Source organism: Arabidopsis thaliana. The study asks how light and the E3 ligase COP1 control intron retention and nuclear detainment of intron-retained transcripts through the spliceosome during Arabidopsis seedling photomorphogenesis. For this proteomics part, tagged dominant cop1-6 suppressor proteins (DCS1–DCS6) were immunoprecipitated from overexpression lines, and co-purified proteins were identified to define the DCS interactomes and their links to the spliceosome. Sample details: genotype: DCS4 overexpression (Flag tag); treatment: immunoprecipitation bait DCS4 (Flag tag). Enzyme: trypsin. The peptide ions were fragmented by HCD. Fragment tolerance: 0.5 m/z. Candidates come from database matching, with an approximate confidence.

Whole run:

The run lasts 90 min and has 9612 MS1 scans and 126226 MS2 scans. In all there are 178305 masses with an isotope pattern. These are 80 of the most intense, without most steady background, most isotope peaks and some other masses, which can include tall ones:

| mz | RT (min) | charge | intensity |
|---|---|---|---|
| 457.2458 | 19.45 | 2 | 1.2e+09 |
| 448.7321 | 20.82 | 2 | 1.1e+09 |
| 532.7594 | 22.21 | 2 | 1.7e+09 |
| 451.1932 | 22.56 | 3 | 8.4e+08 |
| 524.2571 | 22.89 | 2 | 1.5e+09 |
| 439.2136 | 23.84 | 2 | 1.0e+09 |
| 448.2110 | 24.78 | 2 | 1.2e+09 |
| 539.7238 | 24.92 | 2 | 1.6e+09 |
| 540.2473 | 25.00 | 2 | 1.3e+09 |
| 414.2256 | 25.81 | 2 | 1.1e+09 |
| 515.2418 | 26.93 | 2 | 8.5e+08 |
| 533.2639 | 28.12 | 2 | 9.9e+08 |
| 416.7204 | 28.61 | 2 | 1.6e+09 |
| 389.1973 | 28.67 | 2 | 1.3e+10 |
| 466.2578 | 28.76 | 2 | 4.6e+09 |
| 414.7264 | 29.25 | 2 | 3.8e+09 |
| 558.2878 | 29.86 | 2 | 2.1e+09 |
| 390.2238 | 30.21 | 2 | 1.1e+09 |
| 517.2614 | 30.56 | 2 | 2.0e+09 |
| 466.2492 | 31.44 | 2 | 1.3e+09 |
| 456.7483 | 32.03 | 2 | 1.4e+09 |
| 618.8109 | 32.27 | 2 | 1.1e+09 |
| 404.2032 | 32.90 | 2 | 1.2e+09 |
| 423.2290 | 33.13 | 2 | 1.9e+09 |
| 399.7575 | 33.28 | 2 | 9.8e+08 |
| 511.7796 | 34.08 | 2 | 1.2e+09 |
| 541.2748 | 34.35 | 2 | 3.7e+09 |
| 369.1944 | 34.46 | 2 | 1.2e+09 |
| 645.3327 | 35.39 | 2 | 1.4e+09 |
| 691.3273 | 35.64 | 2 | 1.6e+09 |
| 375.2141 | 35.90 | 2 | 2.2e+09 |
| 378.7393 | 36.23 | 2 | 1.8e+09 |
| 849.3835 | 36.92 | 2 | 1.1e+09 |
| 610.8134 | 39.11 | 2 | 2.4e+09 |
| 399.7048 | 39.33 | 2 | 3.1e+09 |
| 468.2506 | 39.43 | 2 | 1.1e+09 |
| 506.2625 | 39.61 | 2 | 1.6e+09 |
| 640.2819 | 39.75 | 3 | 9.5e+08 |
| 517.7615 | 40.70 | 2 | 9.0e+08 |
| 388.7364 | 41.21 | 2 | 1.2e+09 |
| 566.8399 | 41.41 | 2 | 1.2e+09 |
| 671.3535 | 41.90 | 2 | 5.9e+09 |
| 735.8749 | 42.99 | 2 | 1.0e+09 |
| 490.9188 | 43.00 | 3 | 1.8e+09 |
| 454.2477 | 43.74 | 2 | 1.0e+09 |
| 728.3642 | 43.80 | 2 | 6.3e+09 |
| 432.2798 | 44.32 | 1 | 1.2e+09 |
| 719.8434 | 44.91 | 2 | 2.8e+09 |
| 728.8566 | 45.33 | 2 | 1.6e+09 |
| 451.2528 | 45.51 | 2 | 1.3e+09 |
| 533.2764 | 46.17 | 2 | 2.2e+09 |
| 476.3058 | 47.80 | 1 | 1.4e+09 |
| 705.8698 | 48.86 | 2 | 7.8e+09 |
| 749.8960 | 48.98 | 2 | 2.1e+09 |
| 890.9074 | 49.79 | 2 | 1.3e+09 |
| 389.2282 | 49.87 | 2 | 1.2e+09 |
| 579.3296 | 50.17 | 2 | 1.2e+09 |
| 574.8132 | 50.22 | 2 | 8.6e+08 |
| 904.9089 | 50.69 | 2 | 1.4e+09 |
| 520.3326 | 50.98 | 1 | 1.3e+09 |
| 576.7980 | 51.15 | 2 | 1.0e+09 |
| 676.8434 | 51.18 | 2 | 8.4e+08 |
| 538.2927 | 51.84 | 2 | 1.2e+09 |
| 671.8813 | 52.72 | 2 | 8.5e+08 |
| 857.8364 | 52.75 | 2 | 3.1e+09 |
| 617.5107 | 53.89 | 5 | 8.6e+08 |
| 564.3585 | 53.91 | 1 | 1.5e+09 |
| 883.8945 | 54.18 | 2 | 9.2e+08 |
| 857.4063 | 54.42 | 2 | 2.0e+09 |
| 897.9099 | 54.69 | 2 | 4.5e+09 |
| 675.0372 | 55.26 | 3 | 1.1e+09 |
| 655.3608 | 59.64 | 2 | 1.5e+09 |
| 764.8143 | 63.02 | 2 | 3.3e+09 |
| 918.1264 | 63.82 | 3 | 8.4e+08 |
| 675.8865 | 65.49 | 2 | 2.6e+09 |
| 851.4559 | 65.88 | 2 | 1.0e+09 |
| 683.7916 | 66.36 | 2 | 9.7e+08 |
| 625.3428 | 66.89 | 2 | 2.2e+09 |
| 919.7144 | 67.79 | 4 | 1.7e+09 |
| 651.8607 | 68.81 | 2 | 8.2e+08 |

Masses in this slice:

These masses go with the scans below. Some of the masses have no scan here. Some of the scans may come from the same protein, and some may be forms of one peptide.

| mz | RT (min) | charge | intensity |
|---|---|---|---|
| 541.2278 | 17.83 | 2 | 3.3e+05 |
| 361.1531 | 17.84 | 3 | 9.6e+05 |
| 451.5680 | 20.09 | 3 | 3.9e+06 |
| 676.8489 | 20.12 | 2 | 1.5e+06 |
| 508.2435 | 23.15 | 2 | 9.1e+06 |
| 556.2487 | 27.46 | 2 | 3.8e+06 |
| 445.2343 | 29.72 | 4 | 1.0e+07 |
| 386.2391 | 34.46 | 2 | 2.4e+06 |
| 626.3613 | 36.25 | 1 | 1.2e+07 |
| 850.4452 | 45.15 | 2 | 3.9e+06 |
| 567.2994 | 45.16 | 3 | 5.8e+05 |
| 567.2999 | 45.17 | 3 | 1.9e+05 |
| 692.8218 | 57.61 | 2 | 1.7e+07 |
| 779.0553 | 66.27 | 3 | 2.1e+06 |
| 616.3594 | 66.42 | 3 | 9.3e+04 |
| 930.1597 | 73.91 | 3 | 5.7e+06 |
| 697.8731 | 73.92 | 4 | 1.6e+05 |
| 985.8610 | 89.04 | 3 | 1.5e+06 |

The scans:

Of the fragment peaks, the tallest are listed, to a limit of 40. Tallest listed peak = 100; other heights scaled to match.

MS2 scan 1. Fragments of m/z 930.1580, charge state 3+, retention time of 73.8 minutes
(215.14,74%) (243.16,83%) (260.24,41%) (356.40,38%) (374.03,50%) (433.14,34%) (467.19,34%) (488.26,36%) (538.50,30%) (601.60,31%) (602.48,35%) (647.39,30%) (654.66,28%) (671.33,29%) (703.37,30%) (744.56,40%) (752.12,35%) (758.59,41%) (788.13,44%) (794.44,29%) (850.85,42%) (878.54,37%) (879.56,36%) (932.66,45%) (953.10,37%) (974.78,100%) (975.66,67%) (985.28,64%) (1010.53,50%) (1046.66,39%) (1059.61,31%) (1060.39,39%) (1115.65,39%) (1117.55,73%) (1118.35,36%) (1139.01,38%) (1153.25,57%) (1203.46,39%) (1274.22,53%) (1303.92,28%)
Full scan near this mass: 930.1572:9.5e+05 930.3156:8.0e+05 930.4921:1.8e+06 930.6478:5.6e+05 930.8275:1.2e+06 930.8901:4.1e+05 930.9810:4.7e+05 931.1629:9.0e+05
Putative IDs: {"ELGGQADVDGFLVGGASLKPEFIDIIK": 0.90}
Source protein: Triosephosphate isomerase, cytosolic (CTIMC, P48491)
Fragment annotation:
(215.14,74%)[a2] (243.16,83%)[b2] (260.24,41%)[y2] (356.40,38%)[unknown] (374.03,50%)[unknown] (433.14,34%)[unknown] (467.19,34%)[unknown] (488.26,36%)[y4] (538.50,30%)[b6-18] (601.60,31%)[y5] (602.48,35%)[unknown] (647.39,30%)[unknown] (654.66,28%)[unknown] (671.33,29%)[b7] (703.37,30%)[unknown] (744.56,40%)[y14(2+)] (752.12,35%)[unknown] (758.59,41%)[unknown] (788.13,44%)[unknown] (794.44,29%)[y15(2+)] (850.85,42%)[y16(2+)] (878.54,37%)[unknown] (879.56,36%)[unknown] (932.66,45%)[unknown] (953.10,37%)[unknown] (974.78,100%)[y8] (975.66,67%)[y8 13C] (985.28,64%)[unknown] (1010.53,50%)[y19(2+)] (1046.66,39%)[unknown] (1059.61,31%)[y20(2+)] (1060.39,39%)[unknown] (1115.65,39%)[unknown] (1117.55,73%)[y21(2+)] (1118.35,36%)[unknown] (1139.01,38%)[unknown] (1153.25,57%)[unknown] (1203.46,39%)[unknown] (1274.22,53%)[unknown] (1303.92,28%)[unknown]

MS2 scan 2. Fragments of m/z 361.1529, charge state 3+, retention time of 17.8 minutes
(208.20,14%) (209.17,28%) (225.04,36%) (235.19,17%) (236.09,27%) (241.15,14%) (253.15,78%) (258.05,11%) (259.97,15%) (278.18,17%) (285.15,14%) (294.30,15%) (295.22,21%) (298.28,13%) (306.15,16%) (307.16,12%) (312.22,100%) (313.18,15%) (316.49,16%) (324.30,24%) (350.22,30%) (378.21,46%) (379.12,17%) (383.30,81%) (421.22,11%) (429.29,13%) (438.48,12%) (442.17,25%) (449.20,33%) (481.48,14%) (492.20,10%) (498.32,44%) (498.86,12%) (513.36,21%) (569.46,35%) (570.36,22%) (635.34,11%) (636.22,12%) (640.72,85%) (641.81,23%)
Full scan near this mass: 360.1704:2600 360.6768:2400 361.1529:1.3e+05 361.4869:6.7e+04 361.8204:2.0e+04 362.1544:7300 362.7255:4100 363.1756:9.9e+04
Putative IDs: {"(ac)-M(ox)DHAADAHR": 0.90}
Source protein: Fructose-1,6-bisphosphatase, cytosolic (CYFBP, Q9MA79)
Fragment annotation:
(208.20,14%)[unknown] (209.17,28%)[unknown] (225.04,36%)[unknown] (235.19,17%)[unknown] (236.09,27%)[unknown] (241.15,14%)[unknown] (253.15,78%)[unknown] (258.05,11%)[unknown] (259.97,15%)[unknown] (278.18,17%)[unknown] (285.15,14%)[y5(2+)] (294.30,15%)[unknown] (295.22,21%)[y2-17] (298.28,13%)[unknown] (306.15,16%)[unknown] (307.16,12%)[unknown] (312.22,100%)[y2] (313.18,15%)[unknown] (316.49,16%)[unknown] (324.30,24%)[unknown] (350.22,30%)[b6(2+)] (378.21,46%)[unknown] (379.12,17%)[unknown] (383.30,81%)[y3] (421.22,11%)[unknown] (429.29,13%)[unknown] (438.48,12%)[unknown] (442.17,25%)[b3] (449.20,33%)[unknown] (481.48,14%)[unknown] (492.20,10%)[unknown] (498.32,44%)[y4] (498.86,12%)[unknown] (513.36,21%)[unknown] (569.46,35%)[y5] (570.36,22%)[unknown] (635.34,11%)[unknown] (636.22,12%)[unknown] (640.72,85%)[unknown] (641.81,23%)[unknown]

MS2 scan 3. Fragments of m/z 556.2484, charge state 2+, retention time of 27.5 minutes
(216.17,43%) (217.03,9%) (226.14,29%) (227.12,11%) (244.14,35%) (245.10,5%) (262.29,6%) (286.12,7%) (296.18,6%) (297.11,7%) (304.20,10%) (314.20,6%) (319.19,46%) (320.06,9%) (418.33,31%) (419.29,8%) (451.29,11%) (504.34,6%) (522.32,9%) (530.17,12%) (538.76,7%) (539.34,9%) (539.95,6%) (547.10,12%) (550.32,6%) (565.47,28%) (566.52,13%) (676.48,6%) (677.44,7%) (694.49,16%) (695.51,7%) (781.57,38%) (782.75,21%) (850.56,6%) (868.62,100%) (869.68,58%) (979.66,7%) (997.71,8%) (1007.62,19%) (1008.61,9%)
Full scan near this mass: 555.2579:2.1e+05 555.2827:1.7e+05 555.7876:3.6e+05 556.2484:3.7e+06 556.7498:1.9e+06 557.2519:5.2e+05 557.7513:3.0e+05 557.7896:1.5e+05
Putative IDs: {"NESSEFVGDK": 0.99}
Source protein: Triosephosphate isomerase, cytosolic (CTIMC, P48491)
Fragment annotation:
(216.17,43%)[a2] (217.03,9%)[unknown] (226.14,29%)[b2-18] (227.12,11%)[unknown] (244.14,35%)[b2] (245.10,5%)[unknown] (262.29,6%)[y2] (286.12,7%)[unknown] (296.18,6%)[unknown] (297.11,7%)[unknown] (304.20,10%)[unknown] (314.20,6%)[b3-17] (319.19,46%)[y3] (320.06,9%)[unknown] (418.33,31%)[b4 or y4] (419.29,8%)[unknown] (451.29,11%)[unknown] (504.34,6%)[unknown] (522.32,9%)[unknown] (530.17,12%)[unknown] (538.76,7%)[unknown] (539.34,9%)[unknown] (539.95,6%)[unknown] (547.10,12%)[unknown] (550.32,6%)[unknown] (565.47,28%)[y5] (566.52,13%)[y5 13C] (676.48,6%)[unknown] (677.44,7%)[unknown] (694.49,16%)[y6 or b6] (695.51,7%)[unknown] (781.57,38%)[y7] (782.75,21%)[y7 13C] (850.56,6%)[unknown] (868.62,100%)[y8] (869.68,58%)[y8 13C] (979.66,7%)[y9-18] (997.71,8%)[y9] (1007.62,19%)[unknown] (1008.61,9%)[unknown]

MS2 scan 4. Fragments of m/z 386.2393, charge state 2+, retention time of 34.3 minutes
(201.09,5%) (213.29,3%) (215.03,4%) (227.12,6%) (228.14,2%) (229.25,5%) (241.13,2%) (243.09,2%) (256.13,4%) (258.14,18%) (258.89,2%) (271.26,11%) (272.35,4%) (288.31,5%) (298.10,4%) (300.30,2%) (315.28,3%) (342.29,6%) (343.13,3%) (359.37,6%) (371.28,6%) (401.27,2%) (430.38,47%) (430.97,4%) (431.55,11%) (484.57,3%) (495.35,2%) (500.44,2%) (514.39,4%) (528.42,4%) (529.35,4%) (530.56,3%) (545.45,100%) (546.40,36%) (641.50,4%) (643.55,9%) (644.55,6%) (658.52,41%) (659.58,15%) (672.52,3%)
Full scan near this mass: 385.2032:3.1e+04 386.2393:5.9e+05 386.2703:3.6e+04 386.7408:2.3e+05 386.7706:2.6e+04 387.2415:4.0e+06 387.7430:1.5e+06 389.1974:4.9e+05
Putative IDs: {"LLDAAIR": 0.85, "ILDALAR": 0.10}
The fragments do not clearly separate these candidates.
Source protein: F-box/LRR-repeat protein 15 (FBL15, Q9SMY8)
Fragment annotation (best match):
(201.09,5%)[unknown] (213.29,3%)[unknown] (215.03,4%)[unknown] (227.12,6%)[unknown] (228.14,2%)[unknown] (229.25,5%)[unknown] (241.13,2%)[unknown] (243.09,2%)[unknown] (256.13,4%)[unknown] (258.14,18%)[unknown] (258.89,2%)[unknown] (271.26,11%)[y2-17] (272.35,4%)[unknown] (288.31,5%)[y2] (298.10,4%)[unknown] (300.30,2%)[unknown] (315.28,3%)[unknown] (342.29,6%)[unknown] (343.13,3%)[unknown] (359.37,6%)[y3] (371.28,6%)[unknown] (401.27,2%)[unknown] (430.38,47%)[y4] (430.97,4%)[unknown] (431.55,11%)[unknown] (484.57,3%)[unknown] (495.35,2%)[unknown] (500.44,2%)[unknown] (514.39,4%)[unknown] (528.42,4%)[y5-17] (529.35,4%)[unknown] (530.56,3%)[unknown] (545.45,100%)[y5] (546.40,36%)[y5 13C] (641.50,4%)[y6-17] (643.55,9%)[unknown] (644.55,6%)[unknown] (658.52,41%)[y6] (659.58,15%)[y6 13C] (672.52,3%)[unknown]

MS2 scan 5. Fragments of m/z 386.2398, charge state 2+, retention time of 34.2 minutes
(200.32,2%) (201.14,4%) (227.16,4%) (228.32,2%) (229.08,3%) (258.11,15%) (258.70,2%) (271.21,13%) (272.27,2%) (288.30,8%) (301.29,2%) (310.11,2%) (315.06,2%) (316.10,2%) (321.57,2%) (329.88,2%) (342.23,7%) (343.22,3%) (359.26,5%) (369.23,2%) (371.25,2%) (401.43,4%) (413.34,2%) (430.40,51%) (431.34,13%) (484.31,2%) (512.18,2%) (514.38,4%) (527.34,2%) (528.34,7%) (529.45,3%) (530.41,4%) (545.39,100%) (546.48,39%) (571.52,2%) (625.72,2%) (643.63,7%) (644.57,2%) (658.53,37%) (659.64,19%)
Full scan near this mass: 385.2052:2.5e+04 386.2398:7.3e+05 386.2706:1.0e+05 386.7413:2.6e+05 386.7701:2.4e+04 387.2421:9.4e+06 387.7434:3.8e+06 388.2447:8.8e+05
The same precursor as scan 4 and at about the same time. Shared peaks include scan 4's y2, y3, y4, y5 and y6.
Putative IDs: {"LLDAAIR": 0.95}
Source protein: F-box/LRR-repeat protein 15 (FBL15, Q9SMY8)
Fragment annotation:
(200.32,2%)[unknown] (201.14,4%)[unknown] (227.16,4%)[b2] (228.32,2%)[unknown] (229.08,3%)[unknown] (258.11,15%)[unknown] (258.70,2%)[unknown] (271.21,13%)[y2-17] (272.27,2%)[unknown] (288.30,8%)[y2] (301.29,2%)[unknown] (310.11,2%)[unknown] (315.06,2%)[unknown] (316.10,2%)[unknown] (321.57,2%)[unknown] (329.88,2%)[unknown] (342.23,7%)[unknown] (343.22,3%)[unknown] (359.26,5%)[y3] (369.23,2%)[unknown] (371.25,2%)[unknown] (401.43,4%)[unknown] (413.34,2%)[unknown] (430.40,51%)[y4] (431.34,13%)[y4 13C] (484.31,2%)[b5] (512.18,2%)[unknown] (514.38,4%)[unknown] (527.34,2%)[unknown] (528.34,7%)[y5-17] (529.45,3%)[y5-17 13C] (530.41,4%)[unknown] (545.39,100%)[y5] (546.48,39%)[y5 13C] (571.52,2%)[unknown] (625.72,2%)[unknown] (643.63,7%)[unknown] (644.57,2%)[unknown] (658.53,37%)[y6] (659.64,19%)[y6 13C]

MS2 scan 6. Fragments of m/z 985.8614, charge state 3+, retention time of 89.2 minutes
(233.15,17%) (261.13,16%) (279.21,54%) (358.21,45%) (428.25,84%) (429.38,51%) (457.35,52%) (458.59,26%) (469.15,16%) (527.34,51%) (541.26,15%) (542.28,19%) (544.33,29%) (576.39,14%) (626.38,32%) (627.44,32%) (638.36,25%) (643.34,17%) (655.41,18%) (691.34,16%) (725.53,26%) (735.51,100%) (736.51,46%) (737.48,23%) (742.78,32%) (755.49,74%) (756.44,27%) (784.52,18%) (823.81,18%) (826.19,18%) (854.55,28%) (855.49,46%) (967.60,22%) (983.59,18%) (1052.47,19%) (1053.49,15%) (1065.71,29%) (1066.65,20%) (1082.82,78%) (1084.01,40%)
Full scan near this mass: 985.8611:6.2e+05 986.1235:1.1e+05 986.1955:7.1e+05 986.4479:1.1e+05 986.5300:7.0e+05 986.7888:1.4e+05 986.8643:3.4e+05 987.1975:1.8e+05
Putative IDs: {"IVNTLNEAQVPSQDVVEVVVSPPYVFL": 0.90}
Source protein: Triosephosphate isomerase, cytosolic (CTIMC, P48491)
Fragment annotation:
(233.15,17%)[unknown] (261.13,16%)[y2-18] (279.21,54%)[y2] (358.21,45%)[unknown] (428.25,84%)[b4] (429.38,51%)[unknown] (457.35,52%)[unknown] (458.59,26%)[unknown] (469.15,16%)[unknown] (527.34,51%)[unknown] (541.26,15%)[y4 or b5] (542.28,19%)[unknown] (544.33,29%)[unknown] (576.39,14%)[unknown] (626.38,32%)[unknown] (627.44,32%)[a6] (638.36,25%)[y5] (643.34,17%)[unknown] (655.41,18%)[b6] (691.34,16%)[unknown] (725.53,26%)[unknown] (735.51,100%)[y6] (736.51,46%)[y6 13C] (737.48,23%)[unknown] (742.78,32%)[unknown] (755.49,74%)[b14(2+)] (756.44,27%)[unknown] (784.52,18%)[b7] (823.81,18%)[unknown] (826.19,18%)[unknown] (854.55,28%)[b16(2+)] (855.49,46%)[b8] (967.60,22%)[unknown] (983.59,18%)[b9] (1052.47,19%)[unknown] (1053.49,15%)[unknown] (1065.71,29%)[unknown] (1066.65,20%)[unknown] (1082.82,78%)[unknown] (1084.01,40%)[unknown]

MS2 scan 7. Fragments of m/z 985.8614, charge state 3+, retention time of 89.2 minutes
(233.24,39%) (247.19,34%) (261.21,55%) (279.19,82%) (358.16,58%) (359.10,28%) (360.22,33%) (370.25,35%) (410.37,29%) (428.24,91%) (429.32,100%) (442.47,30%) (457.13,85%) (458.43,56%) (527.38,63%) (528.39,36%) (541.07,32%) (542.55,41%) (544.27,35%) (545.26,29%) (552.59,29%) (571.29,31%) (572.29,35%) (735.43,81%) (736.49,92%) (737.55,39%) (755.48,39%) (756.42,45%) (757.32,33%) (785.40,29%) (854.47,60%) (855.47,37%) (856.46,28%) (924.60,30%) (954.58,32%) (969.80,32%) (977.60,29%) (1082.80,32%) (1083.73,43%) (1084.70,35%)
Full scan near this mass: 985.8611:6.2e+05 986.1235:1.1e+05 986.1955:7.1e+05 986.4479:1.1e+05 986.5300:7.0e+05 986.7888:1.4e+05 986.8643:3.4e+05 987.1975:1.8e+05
Same precursor as scan 6 and at about the same time. Shared peaks include scan 6's b4, b14(2+), b16(2+), y2 and y6.
Putative IDs: {"IVNTLNEAQVPSQDVVEVVVSPPYVFL": 0.60}
Source protein: Triosephosphate isomerase, cytosolic (CTIMC, P48491), if the peptide is right
Fragment annotation:
(233.24,39%)[unknown] (247.19,34%)[unknown] (261.21,55%)[y2-18] (279.19,82%)[y2] (358.16,58%)[unknown] (359.10,28%)[unknown] (360.22,33%)[y3-18] (370.25,35%)[unknown] (410.37,29%)[b4-18] (428.24,91%)[b4] (429.32,100%)[unknown] (442.47,30%)[unknown] (457.13,85%)[unknown] (458.43,56%)[unknown] (527.38,63%)[unknown] (528.39,36%)[unknown] (541.07,32%)[unknown] (542.55,41%)[unknown] (544.27,35%)[unknown] (545.26,29%)[unknown] (552.59,29%)[unknown] (571.29,31%)[unknown] (572.29,35%)[unknown] (735.43,81%)[y6] (736.49,92%)[unknown] (737.55,39%)[unknown] (755.48,39%)[b14(2+)] (756.42,45%)[unknown] (757.32,33%)[unknown] (785.40,29%)[unknown] (854.47,60%)[b16(2+)] (855.47,37%)[unknown] (856.46,28%)[unknown] (924.60,30%)[unknown] (954.58,32%)[unknown] (969.80,32%)[unknown] (977.60,29%)[unknown] (1082.80,32%)[unknown] (1083.73,43%)[unknown] (1084.70,35%)[unknown]

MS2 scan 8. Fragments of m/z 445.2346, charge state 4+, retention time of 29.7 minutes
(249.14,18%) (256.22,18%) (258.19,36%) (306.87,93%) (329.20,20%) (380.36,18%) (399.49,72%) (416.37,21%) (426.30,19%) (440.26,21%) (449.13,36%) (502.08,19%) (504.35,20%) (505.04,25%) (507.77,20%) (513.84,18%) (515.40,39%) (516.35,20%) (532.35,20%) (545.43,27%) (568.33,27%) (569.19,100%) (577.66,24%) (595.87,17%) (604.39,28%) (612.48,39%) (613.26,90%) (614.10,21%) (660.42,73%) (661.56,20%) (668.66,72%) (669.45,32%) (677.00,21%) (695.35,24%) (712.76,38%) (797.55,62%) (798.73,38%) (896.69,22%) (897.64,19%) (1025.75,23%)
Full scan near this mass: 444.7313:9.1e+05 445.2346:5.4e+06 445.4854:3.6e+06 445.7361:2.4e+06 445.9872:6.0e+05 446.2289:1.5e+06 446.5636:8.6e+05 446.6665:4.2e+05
Putative IDs: {"VASPAQAQEVHDELRK": 0.99}
Source protein: Triosephosphate isomerase, cytosolic (CTIMC, P48491)
Fragment annotation:
(249.14,18%)[unknown] (256.22,18%)[unknown] (258.19,36%)[b3] (306.87,93%)[unknown] (329.20,20%)[unknown] (380.36,18%)[unknown] (399.49,72%)[y6(2+)] (416.37,21%)[y3] (426.30,19%)[b5] (440.26,21%)[unknown] (449.13,36%)[y7(2+)] (502.08,19%)[unknown] (504.35,20%)[y8-18(2+)] (505.04,25%)[unknown] (507.77,20%)[y13(3+)] (513.84,18%)[unknown] (515.40,39%)[unknown] (516.35,20%)[unknown] (532.35,20%)[unknown] (545.43,27%)[y4] (568.33,27%)[unknown] (569.19,100%)[unknown] (577.66,24%)[y9(2+)] (595.87,17%)[unknown] (604.39,28%)[unknown] (612.48,39%)[unknown] (613.26,90%)[y10(2+)] (614.10,21%)[unknown] (660.42,73%)[y5] (661.56,20%)[y5 13C] (668.66,72%)[unknown] (669.45,32%)[unknown] (677.00,21%)[y11(2+)] (695.35,24%)[unknown] (712.76,38%)[y12(2+)] (797.55,62%)[y6] (798.73,38%)[y6 13C] (896.69,22%)[y7] (897.64,19%)[unknown] (1025.75,23%)[y8]

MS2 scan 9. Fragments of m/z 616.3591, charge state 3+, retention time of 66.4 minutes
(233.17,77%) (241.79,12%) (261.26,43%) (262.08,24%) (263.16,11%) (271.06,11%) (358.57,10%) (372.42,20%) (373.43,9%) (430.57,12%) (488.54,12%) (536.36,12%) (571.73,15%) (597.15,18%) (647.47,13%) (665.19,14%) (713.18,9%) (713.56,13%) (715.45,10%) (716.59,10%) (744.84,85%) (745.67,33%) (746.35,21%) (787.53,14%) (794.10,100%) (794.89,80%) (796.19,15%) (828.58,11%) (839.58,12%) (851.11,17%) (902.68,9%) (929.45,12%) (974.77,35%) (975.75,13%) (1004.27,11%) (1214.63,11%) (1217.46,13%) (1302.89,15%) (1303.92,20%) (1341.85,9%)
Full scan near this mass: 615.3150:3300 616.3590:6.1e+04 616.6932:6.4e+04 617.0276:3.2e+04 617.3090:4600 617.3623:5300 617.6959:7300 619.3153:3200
Against scan 1, this peptide measures about 941.40 Da lighter. Shared peaks include that scan's y4, y8, y14(2+) and y15(2+).
Putative IDs: {"FLVGGASLKPEFIDIIK": 0.99}
Source protein: Triosephosphate isomerase, cytosolic (CTIMC, P48491)
Fragment annotation:
(233.17,77%)[a2] (241.79,12%)[unknown] (261.26,43%)[b2] (262.08,24%)[unknown] (263.16,11%)[unknown] (271.06,11%)[unknown] (358.57,10%)[unknown] (372.42,20%)[unknown] (373.43,9%)[unknown] (430.57,12%)[unknown] (488.54,12%)[y4] (536.36,12%)[unknown] (571.73,15%)[unknown] (597.15,18%)[unknown] (647.47,13%)[unknown] (665.19,14%)[unknown] (713.18,9%)[unknown] (713.56,13%)[unknown] (715.45,10%)[unknown] (716.59,10%)[unknown] (744.84,85%)[y14(2+)] (745.67,33%)[unknown] (746.35,21%)[unknown] (787.53,14%)[unknown] (794.10,100%)[y15(2+)] (794.89,80%)[unknown] (796.19,15%)[unknown] (828.58,11%)[unknown] (839.58,12%)[unknown] (851.11,17%)[unknown] (902.68,9%)[unknown] (929.45,12%)[unknown] (974.77,35%)[y8] (975.75,13%)[y8 13C] (1004.27,11%)[unknown] (1214.63,11%)[unknown] (1217.46,13%)[unknown] (1302.89,15%)[y11] (1303.92,20%)[unknown] (1341.85,9%)[b13-18]

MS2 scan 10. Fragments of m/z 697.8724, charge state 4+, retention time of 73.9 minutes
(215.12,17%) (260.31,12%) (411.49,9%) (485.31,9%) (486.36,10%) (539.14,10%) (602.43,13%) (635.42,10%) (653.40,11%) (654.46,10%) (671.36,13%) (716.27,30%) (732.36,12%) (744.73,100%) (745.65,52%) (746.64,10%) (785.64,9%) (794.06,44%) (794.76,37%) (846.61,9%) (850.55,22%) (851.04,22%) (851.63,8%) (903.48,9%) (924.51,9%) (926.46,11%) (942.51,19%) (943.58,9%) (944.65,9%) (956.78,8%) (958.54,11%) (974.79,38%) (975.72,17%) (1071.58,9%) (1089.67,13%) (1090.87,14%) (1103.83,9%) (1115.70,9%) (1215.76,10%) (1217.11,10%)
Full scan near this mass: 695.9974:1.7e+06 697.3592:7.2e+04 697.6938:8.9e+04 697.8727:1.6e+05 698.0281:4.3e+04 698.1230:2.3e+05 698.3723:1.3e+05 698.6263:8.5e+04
Same neutral mass as scan 1, at another charge and at about the same time. The peaks in common include that scan's b7, y2, y8, y14(2+), y15(2+) and y16(2+).
Putative IDs: {"ELGGQADVDGFLVGGASLKPEFIDIIK": 0.99}
Source protein: Triosephosphate isomerase, cytosolic (CTIMC, P48491)
Fragment annotation:
(215.12,17%)[unknown] (260.31,12%)[y2] (411.49,9%)[unknown] (485.31,9%)[b5] (486.36,10%)[unknown] (539.14,10%)[unknown] (602.43,13%)[unknown] (635.42,10%)[unknown] (653.40,11%)[b7-18] (654.46,10%)[unknown] (671.36,13%)[b7] (716.27,30%)[y13(2+)] (732.36,12%)[unknown] (744.73,100%)[y14(2+)] (745.65,52%)[unknown] (746.64,10%)[unknown] (785.64,9%)[unknown] (794.06,44%)[y15(2+)] (794.76,37%)[unknown] (846.61,9%)[unknown] (850.55,22%)[y16(2+)] (851.04,22%)[unknown] (851.63,8%)[unknown] (903.48,9%)[unknown] (924.51,9%)[b10-18 or y17(2+)] (926.46,11%)[unknown] (942.51,19%)[b10] (943.58,9%)[b10 13C] (944.65,9%)[unknown] (956.78,8%)[b20(2+)] (958.54,11%)[unknown] (974.79,38%)[y8] (975.72,17%)[y8 13C] (1071.58,9%)[b11-18] (1089.67,13%)[b11] (1090.87,14%)[unknown] (1103.83,9%)[unknown] (1115.70,9%)[unknown] (1215.76,10%)[y10] (1217.11,10%)[y23(2+)]

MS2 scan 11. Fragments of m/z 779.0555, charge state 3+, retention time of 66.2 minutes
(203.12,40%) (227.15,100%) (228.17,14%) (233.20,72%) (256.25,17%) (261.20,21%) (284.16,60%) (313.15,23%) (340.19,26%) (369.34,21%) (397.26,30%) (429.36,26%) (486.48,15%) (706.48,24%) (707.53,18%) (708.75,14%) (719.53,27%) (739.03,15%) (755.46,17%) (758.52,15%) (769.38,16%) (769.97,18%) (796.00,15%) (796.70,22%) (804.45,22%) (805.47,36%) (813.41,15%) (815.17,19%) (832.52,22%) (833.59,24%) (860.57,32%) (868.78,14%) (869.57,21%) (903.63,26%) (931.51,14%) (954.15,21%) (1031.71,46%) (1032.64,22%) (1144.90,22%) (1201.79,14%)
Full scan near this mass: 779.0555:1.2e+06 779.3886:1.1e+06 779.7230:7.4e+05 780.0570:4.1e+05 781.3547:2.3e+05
Putative IDs: {"FIDNTDPAGIDHQIAQLGPELA": 0.90}
Source protein: Glucose-6-phosphate isomerase 1, chloroplastic (PGI1, Q8H103)
Fragment annotation:
(203.12,40%)[y2] (227.15,100%)[unknown] (228.17,14%)[unknown] (233.20,72%)[a2] (256.25,17%)[unknown] (261.20,21%)[b2] (284.16,60%)[unknown] (313.15,23%)[unknown] (340.19,26%)[unknown] (369.34,21%)[unknown] (397.26,30%)[unknown] (429.36,26%)[y4] (486.48,15%)[y5] (706.48,24%)[b6] (707.53,18%)[unknown] (708.75,14%)[unknown] (719.53,27%)[unknown] (739.03,15%)[unknown] (755.46,17%)[unknown] (758.52,15%)[unknown] (769.38,16%)[b14(2+)] (769.97,18%)[unknown] (796.00,15%)[b15-18(2+)] (796.70,22%)[unknown] (804.45,22%)[unknown] (805.47,36%)[unknown] (813.41,15%)[unknown] (815.17,19%)[unknown] (832.52,22%)[unknown] (833.59,24%)[unknown] (860.57,32%)[unknown] (868.78,14%)[unknown] (869.57,21%)[unknown] (903.63,26%)[unknown] (931.51,14%)[b9] (954.15,21%)[b18(2+)] (1031.71,46%)[unknown] (1032.64,22%)[unknown] (1144.90,22%)[unknown] (1201.79,14%)[unknown]

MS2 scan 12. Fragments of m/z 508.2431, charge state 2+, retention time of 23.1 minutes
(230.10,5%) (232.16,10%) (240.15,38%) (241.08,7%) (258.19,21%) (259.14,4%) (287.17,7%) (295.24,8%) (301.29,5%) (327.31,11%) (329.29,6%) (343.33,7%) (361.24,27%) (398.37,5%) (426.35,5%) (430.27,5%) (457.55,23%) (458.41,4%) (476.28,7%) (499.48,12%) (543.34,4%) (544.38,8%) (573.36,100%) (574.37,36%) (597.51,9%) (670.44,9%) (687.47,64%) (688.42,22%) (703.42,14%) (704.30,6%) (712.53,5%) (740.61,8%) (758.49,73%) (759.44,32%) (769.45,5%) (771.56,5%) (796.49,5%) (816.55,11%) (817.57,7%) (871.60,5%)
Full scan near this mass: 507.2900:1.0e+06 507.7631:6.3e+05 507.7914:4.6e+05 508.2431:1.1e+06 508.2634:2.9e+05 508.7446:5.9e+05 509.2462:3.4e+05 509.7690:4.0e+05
Putative IDs: {"GSIANPDEGR": 0.99}
Source protein: Glucose-6-phosphate isomerase 1, chloroplastic (PGI1, Q8H103)
Fragment annotation:
(230.10,5%)[unknown] (232.16,10%)[y2] (240.15,38%)[b3-18] (241.08,7%)[unknown] (258.19,21%)[b3] (259.14,4%)[unknown] (287.17,7%)[y5(2+)] (295.24,8%)[unknown] (301.29,5%)[a4] (327.31,11%)[unknown] (329.29,6%)[b4] (343.33,7%)[y3-18] (361.24,27%)[y3] (398.37,5%)[unknown] (426.35,5%)[b5-17] (430.27,5%)[unknown] (457.55,23%)[unknown] (458.41,4%)[unknown] (476.28,7%)[y4] (499.48,12%)[prec-18(2+)] (543.34,4%)[unknown] (544.38,8%)[unknown] (573.36,100%)[y5] (574.37,36%)[y5 13C] (597.51,9%)[unknown] (670.44,9%)[unknown] (687.47,64%)[y6] (688.42,22%)[y6 13C] (703.42,14%)[unknown] (704.30,6%)[unknown] (712.53,5%)[unknown] (740.61,8%)[unknown] (758.49,73%)[y7] (759.44,32%)[y7 13C] (769.45,5%)[unknown] (771.56,5%)[unknown] (796.49,5%)[unknown] (816.55,11%)[unknown] (817.57,7%)[unknown] (871.60,5%)[y8]

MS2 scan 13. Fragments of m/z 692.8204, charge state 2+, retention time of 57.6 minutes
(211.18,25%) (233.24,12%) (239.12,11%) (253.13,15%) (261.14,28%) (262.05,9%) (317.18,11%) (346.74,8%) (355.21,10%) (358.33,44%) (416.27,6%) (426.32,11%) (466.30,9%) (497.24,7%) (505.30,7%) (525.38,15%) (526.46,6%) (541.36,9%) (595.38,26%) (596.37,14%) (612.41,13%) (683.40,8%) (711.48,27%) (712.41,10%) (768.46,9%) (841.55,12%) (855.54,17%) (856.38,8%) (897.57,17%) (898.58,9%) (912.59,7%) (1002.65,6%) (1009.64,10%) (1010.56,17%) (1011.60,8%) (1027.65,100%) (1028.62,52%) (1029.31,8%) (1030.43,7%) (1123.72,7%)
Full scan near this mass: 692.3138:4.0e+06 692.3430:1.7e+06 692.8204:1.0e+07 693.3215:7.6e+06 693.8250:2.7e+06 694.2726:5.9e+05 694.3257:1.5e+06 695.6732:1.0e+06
Putative IDs: {"WPGAEAVGSGDPLE": 0.99}
Source protein: Glyceraldehyde-3-phosphate dehydrogenase GAPB, chloroplastic (GAPB, P25857)
Fragment annotation:
(211.18,25%)[unknown] (233.24,12%)[unknown] (239.12,11%)[unknown] (253.13,15%)[unknown] (261.14,28%)[y2] (262.05,9%)[unknown] (317.18,11%)[unknown] (346.74,8%)[unknown] (355.21,10%)[unknown] (358.33,44%)[y3] (416.27,6%)[unknown] (426.32,11%)[unknown] (466.30,9%)[unknown] (497.24,7%)[unknown] (505.30,7%)[unknown] (525.38,15%)[unknown] (526.46,6%)[unknown] (541.36,9%)[b5] (595.38,26%)[b6-17] (596.37,14%)[unknown] (612.41,13%)[b6] (683.40,8%)[a7] (711.48,27%)[b7] (712.41,10%)[b7 13C] (768.46,9%)[b8] (841.55,12%)[unknown] (855.54,17%)[b9] (856.38,8%)[b9 13C] (897.57,17%)[unknown] (898.58,9%)[unknown] (912.59,7%)[b10] (1002.65,6%)[unknown] (1009.64,10%)[b11-18] (1010.56,17%)[unknown] (1011.60,8%)[unknown] (1027.65,100%)[b11] (1028.62,52%)[b11 13C] (1029.31,8%)[unknown] (1030.43,7%)[unknown] (1123.72,7%)[unknown]

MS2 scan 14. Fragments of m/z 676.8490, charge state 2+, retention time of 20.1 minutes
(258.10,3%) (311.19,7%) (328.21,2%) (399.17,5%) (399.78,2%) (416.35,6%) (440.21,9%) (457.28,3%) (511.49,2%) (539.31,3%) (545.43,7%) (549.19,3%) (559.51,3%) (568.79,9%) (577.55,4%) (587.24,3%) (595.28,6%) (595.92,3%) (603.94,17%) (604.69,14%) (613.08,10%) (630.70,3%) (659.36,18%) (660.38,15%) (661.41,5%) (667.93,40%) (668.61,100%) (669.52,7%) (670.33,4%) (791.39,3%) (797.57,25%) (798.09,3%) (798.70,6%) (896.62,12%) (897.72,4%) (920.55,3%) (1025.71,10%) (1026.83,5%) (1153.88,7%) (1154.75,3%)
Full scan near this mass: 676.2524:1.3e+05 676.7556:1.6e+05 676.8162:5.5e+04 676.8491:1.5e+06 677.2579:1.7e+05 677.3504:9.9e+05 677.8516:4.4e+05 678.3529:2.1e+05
Against scan 8, the neutral mass is about 425.23 Da lighter. Shared peaks include that scan's y3, y4, y6, y7, y8, y9(2+) and y10(2+).
Putative IDs: {"QAQEVHDELRK": 0.99}
Source protein: Triosephosphate isomerase, cytosolic (CTIMC, P48491)
Fragment annotation:
(258.10,3%)[unknown] (311.19,7%)[b3-17] (328.21,2%)[b3] (399.17,5%)[unknown] (399.78,2%)[unknown] (416.35,6%)[y3] (440.21,9%)[b4-17] (457.28,3%)[b4] (511.49,2%)[unknown] (539.31,3%)[b5-17] (545.43,7%)[y4] (549.19,3%)[unknown] (559.51,3%)[unknown] (568.79,9%)[unknown] (577.55,4%)[y9(2+)] (587.24,3%)[unknown] (595.28,6%)[unknown] (595.92,3%)[unknown] (603.94,17%)[b10(2+) or y10-18(2+)] (604.69,14%)[unknown] (613.08,10%)[y10(2+)] (630.70,3%)[unknown] (659.36,18%)[unknown] (660.38,15%)[unknown] (661.41,5%)[unknown] (667.93,40%)[prec-18(2+)] (668.61,100%)[unknown] (669.52,7%)[unknown] (670.33,4%)[unknown] (791.39,3%)[b7-17] (797.57,25%)[y6] (798.09,3%)[unknown] (798.70,6%)[unknown] (896.62,12%)[y7] (897.72,4%)[y7 13C] (920.55,3%)[b8-17] (1025.71,10%)[y8] (1026.83,5%)[y8 13C] (1153.88,7%)[y9] (1154.75,3%)[y9 13C]

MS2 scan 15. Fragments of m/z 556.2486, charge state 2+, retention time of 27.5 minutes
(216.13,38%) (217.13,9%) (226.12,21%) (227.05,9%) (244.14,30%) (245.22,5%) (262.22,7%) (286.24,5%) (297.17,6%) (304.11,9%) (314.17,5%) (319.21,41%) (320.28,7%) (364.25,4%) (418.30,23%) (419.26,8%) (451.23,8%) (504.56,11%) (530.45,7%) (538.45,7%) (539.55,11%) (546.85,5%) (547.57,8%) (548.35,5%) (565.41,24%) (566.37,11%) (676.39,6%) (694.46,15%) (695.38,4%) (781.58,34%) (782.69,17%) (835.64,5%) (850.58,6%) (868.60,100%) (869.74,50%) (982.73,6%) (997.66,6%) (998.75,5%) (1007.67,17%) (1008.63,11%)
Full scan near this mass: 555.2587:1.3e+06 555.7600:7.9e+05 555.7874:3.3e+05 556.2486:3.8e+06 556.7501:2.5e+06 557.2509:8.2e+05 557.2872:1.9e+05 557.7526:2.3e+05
The same precursor as scan 3 and at about the same time. The peaks in common include that scan's b2, y2, y3, y5, y7, y8 and y9.
Putative IDs: {"NESSEFVGDK": 0.99}
Source protein: Triosephosphate isomerase, cytosolic (CTIMC, P48491)
Fragment annotation:
(216.13,38%)[a2] (217.13,9%)[unknown] (226.12,21%)[b2-18] (227.05,9%)[unknown] (244.14,30%)[b2] (245.22,5%)[unknown] (262.22,7%)[y2] (286.24,5%)[unknown] (297.17,6%)[unknown] (304.11,9%)[unknown] (314.17,5%)[b3-17] (319.21,41%)[y3] (320.28,7%)[unknown] (364.25,4%)[unknown] (418.30,23%)[b4 or y4] (419.26,8%)[unknown] (451.23,8%)[unknown] (504.56,11%)[unknown] (530.45,7%)[b5-17] (538.45,7%)[unknown] (539.55,11%)[unknown] (546.85,5%)[unknown] (547.57,8%)[prec-18(2+)] (548.35,5%)[unknown] (565.41,24%)[y5] (566.37,11%)[y5 13C] (676.39,6%)[unknown] (694.46,15%)[y6 or b6] (695.38,4%)[unknown] (781.58,34%)[y7] (782.69,17%)[y7 13C] (835.64,5%)[unknown] (850.58,6%)[unknown] (868.60,100%)[y8] (869.74,50%)[y8 13C] (982.73,6%)[unknown] (997.66,6%)[y9] (998.75,5%)[y9 13C] (1007.67,17%)[unknown] (1008.63,11%)[unknown]

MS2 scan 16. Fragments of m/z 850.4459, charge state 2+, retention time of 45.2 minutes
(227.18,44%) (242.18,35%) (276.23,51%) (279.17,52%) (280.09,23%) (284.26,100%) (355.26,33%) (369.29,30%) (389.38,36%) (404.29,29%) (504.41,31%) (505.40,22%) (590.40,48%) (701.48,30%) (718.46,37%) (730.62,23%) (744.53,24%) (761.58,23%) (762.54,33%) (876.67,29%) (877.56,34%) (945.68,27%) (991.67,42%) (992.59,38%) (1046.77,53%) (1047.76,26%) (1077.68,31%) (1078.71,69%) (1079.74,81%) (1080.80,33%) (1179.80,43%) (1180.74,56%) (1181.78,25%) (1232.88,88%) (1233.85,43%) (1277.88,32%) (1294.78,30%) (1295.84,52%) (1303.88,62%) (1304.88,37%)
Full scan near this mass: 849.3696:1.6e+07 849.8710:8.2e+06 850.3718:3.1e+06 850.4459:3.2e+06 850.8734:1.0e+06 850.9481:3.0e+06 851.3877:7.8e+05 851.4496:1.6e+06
Putative IDs: {"LIGLAGETNIQGEEQK": 0.99}
Source protein: Fructose-1,6-bisphosphatase, cytosolic (CYFBP, Q9MA79)
Fragment annotation:
(227.18,44%)[b2] (242.18,35%)[unknown] (276.23,51%)[unknown] (279.17,52%)[unknown] (280.09,23%)[unknown] (284.26,100%)[b3] (355.26,33%)[unknown] (369.29,30%)[a4] (389.38,36%)[unknown] (404.29,29%)[y3] (504.41,31%)[unknown] (505.40,22%)[unknown] (590.40,48%)[y5] (701.48,30%)[y6-17] (718.46,37%)[y6] (730.62,23%)[unknown] (744.53,24%)[unknown] (761.58,23%)[unknown] (762.54,33%)[unknown] (876.67,29%)[unknown] (877.56,34%)[unknown] (945.68,27%)[y8] (991.67,42%)[unknown] (992.59,38%)[unknown] (1046.77,53%)[y9] (1047.76,26%)[y9 13C] (1077.68,31%)[unknown] (1078.71,69%)[unknown] (1079.74,81%)[unknown] (1080.80,33%)[unknown] (1179.80,43%)[unknown] (1180.74,56%)[unknown] (1181.78,25%)[unknown] (1232.88,88%)[y11] (1233.85,43%)[y11 13C] (1277.88,32%)[unknown] (1294.78,30%)[unknown] (1295.84,52%)[unknown] (1303.88,62%)[y12] (1304.88,37%)[y12 13C]

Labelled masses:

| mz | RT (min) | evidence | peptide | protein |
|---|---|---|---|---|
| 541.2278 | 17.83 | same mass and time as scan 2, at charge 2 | (ac)-M(ox)DHAADAHR | CYFBP |
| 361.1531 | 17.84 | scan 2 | (ac)-M(ox)DHAADAHR | CYFBP |
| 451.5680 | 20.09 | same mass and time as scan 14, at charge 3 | QAQEVHDELRK | CTIMC |
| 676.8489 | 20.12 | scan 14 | QAQEVHDELRK | CTIMC |
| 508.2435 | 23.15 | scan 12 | GSIANPDEGR | PGI1 |
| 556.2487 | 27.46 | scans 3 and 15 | NESSEFVGDK | CTIMC |
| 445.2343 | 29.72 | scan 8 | VASPAQAQEVHDELRK | CTIMC |
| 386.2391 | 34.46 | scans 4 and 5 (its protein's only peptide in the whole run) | LLDAAIR | FBL15 (rests on one peptide) |
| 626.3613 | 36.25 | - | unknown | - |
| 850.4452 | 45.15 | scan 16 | LIGLAGETNIQGEEQK | CYFBP |
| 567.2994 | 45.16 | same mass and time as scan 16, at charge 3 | LIGLAGETNIQGEEQK | CYFBP |
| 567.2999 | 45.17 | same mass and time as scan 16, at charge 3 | LIGLAGETNIQGEEQK | CYFBP |
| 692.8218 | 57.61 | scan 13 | WPGAEAVGSGDPLE | GAPB |
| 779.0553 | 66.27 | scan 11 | FIDNTDPAGIDHQIAQLGPELA | PGI1 |
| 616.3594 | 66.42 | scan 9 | FLVGGASLKPEFIDIIK | CTIMC |
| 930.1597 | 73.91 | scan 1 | ELGGQADVDGFLVGGASLKPEFIDIIK | CTIMC |
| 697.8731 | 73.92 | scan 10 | ELGGQADVDGFLVGGASLKPEFIDIIK | CTIMC |
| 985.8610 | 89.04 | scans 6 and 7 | IVNTLNEAQVPSQDVVEVVVSPPYVFL | CTIMC |

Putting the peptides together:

- Scans 1, 3, 6, 8, 9, 10, 14 and 15: 6 peptides of Triosephosphate isomerase, cytosolic (CTIMC, P48491). These scans cover residues 23-49, 104-113, 176-191 and 220-246 of its 254 residues. Scan 7 may belong here too.
- Scans 2 and 16: 2 peptides of Fructose-1,6-bisphosphatase, cytosolic (CYFBP, Q9MA79). These scans cover residues 1-9 and 59-74 of its 341 residues.
- Scans 11 and 12: 2 peptides of Glucose-6-phosphate isomerase 1, chloroplastic (PGI1, Q8H103). These scans cover residues 124-133 and 217-238 of its 613 residues.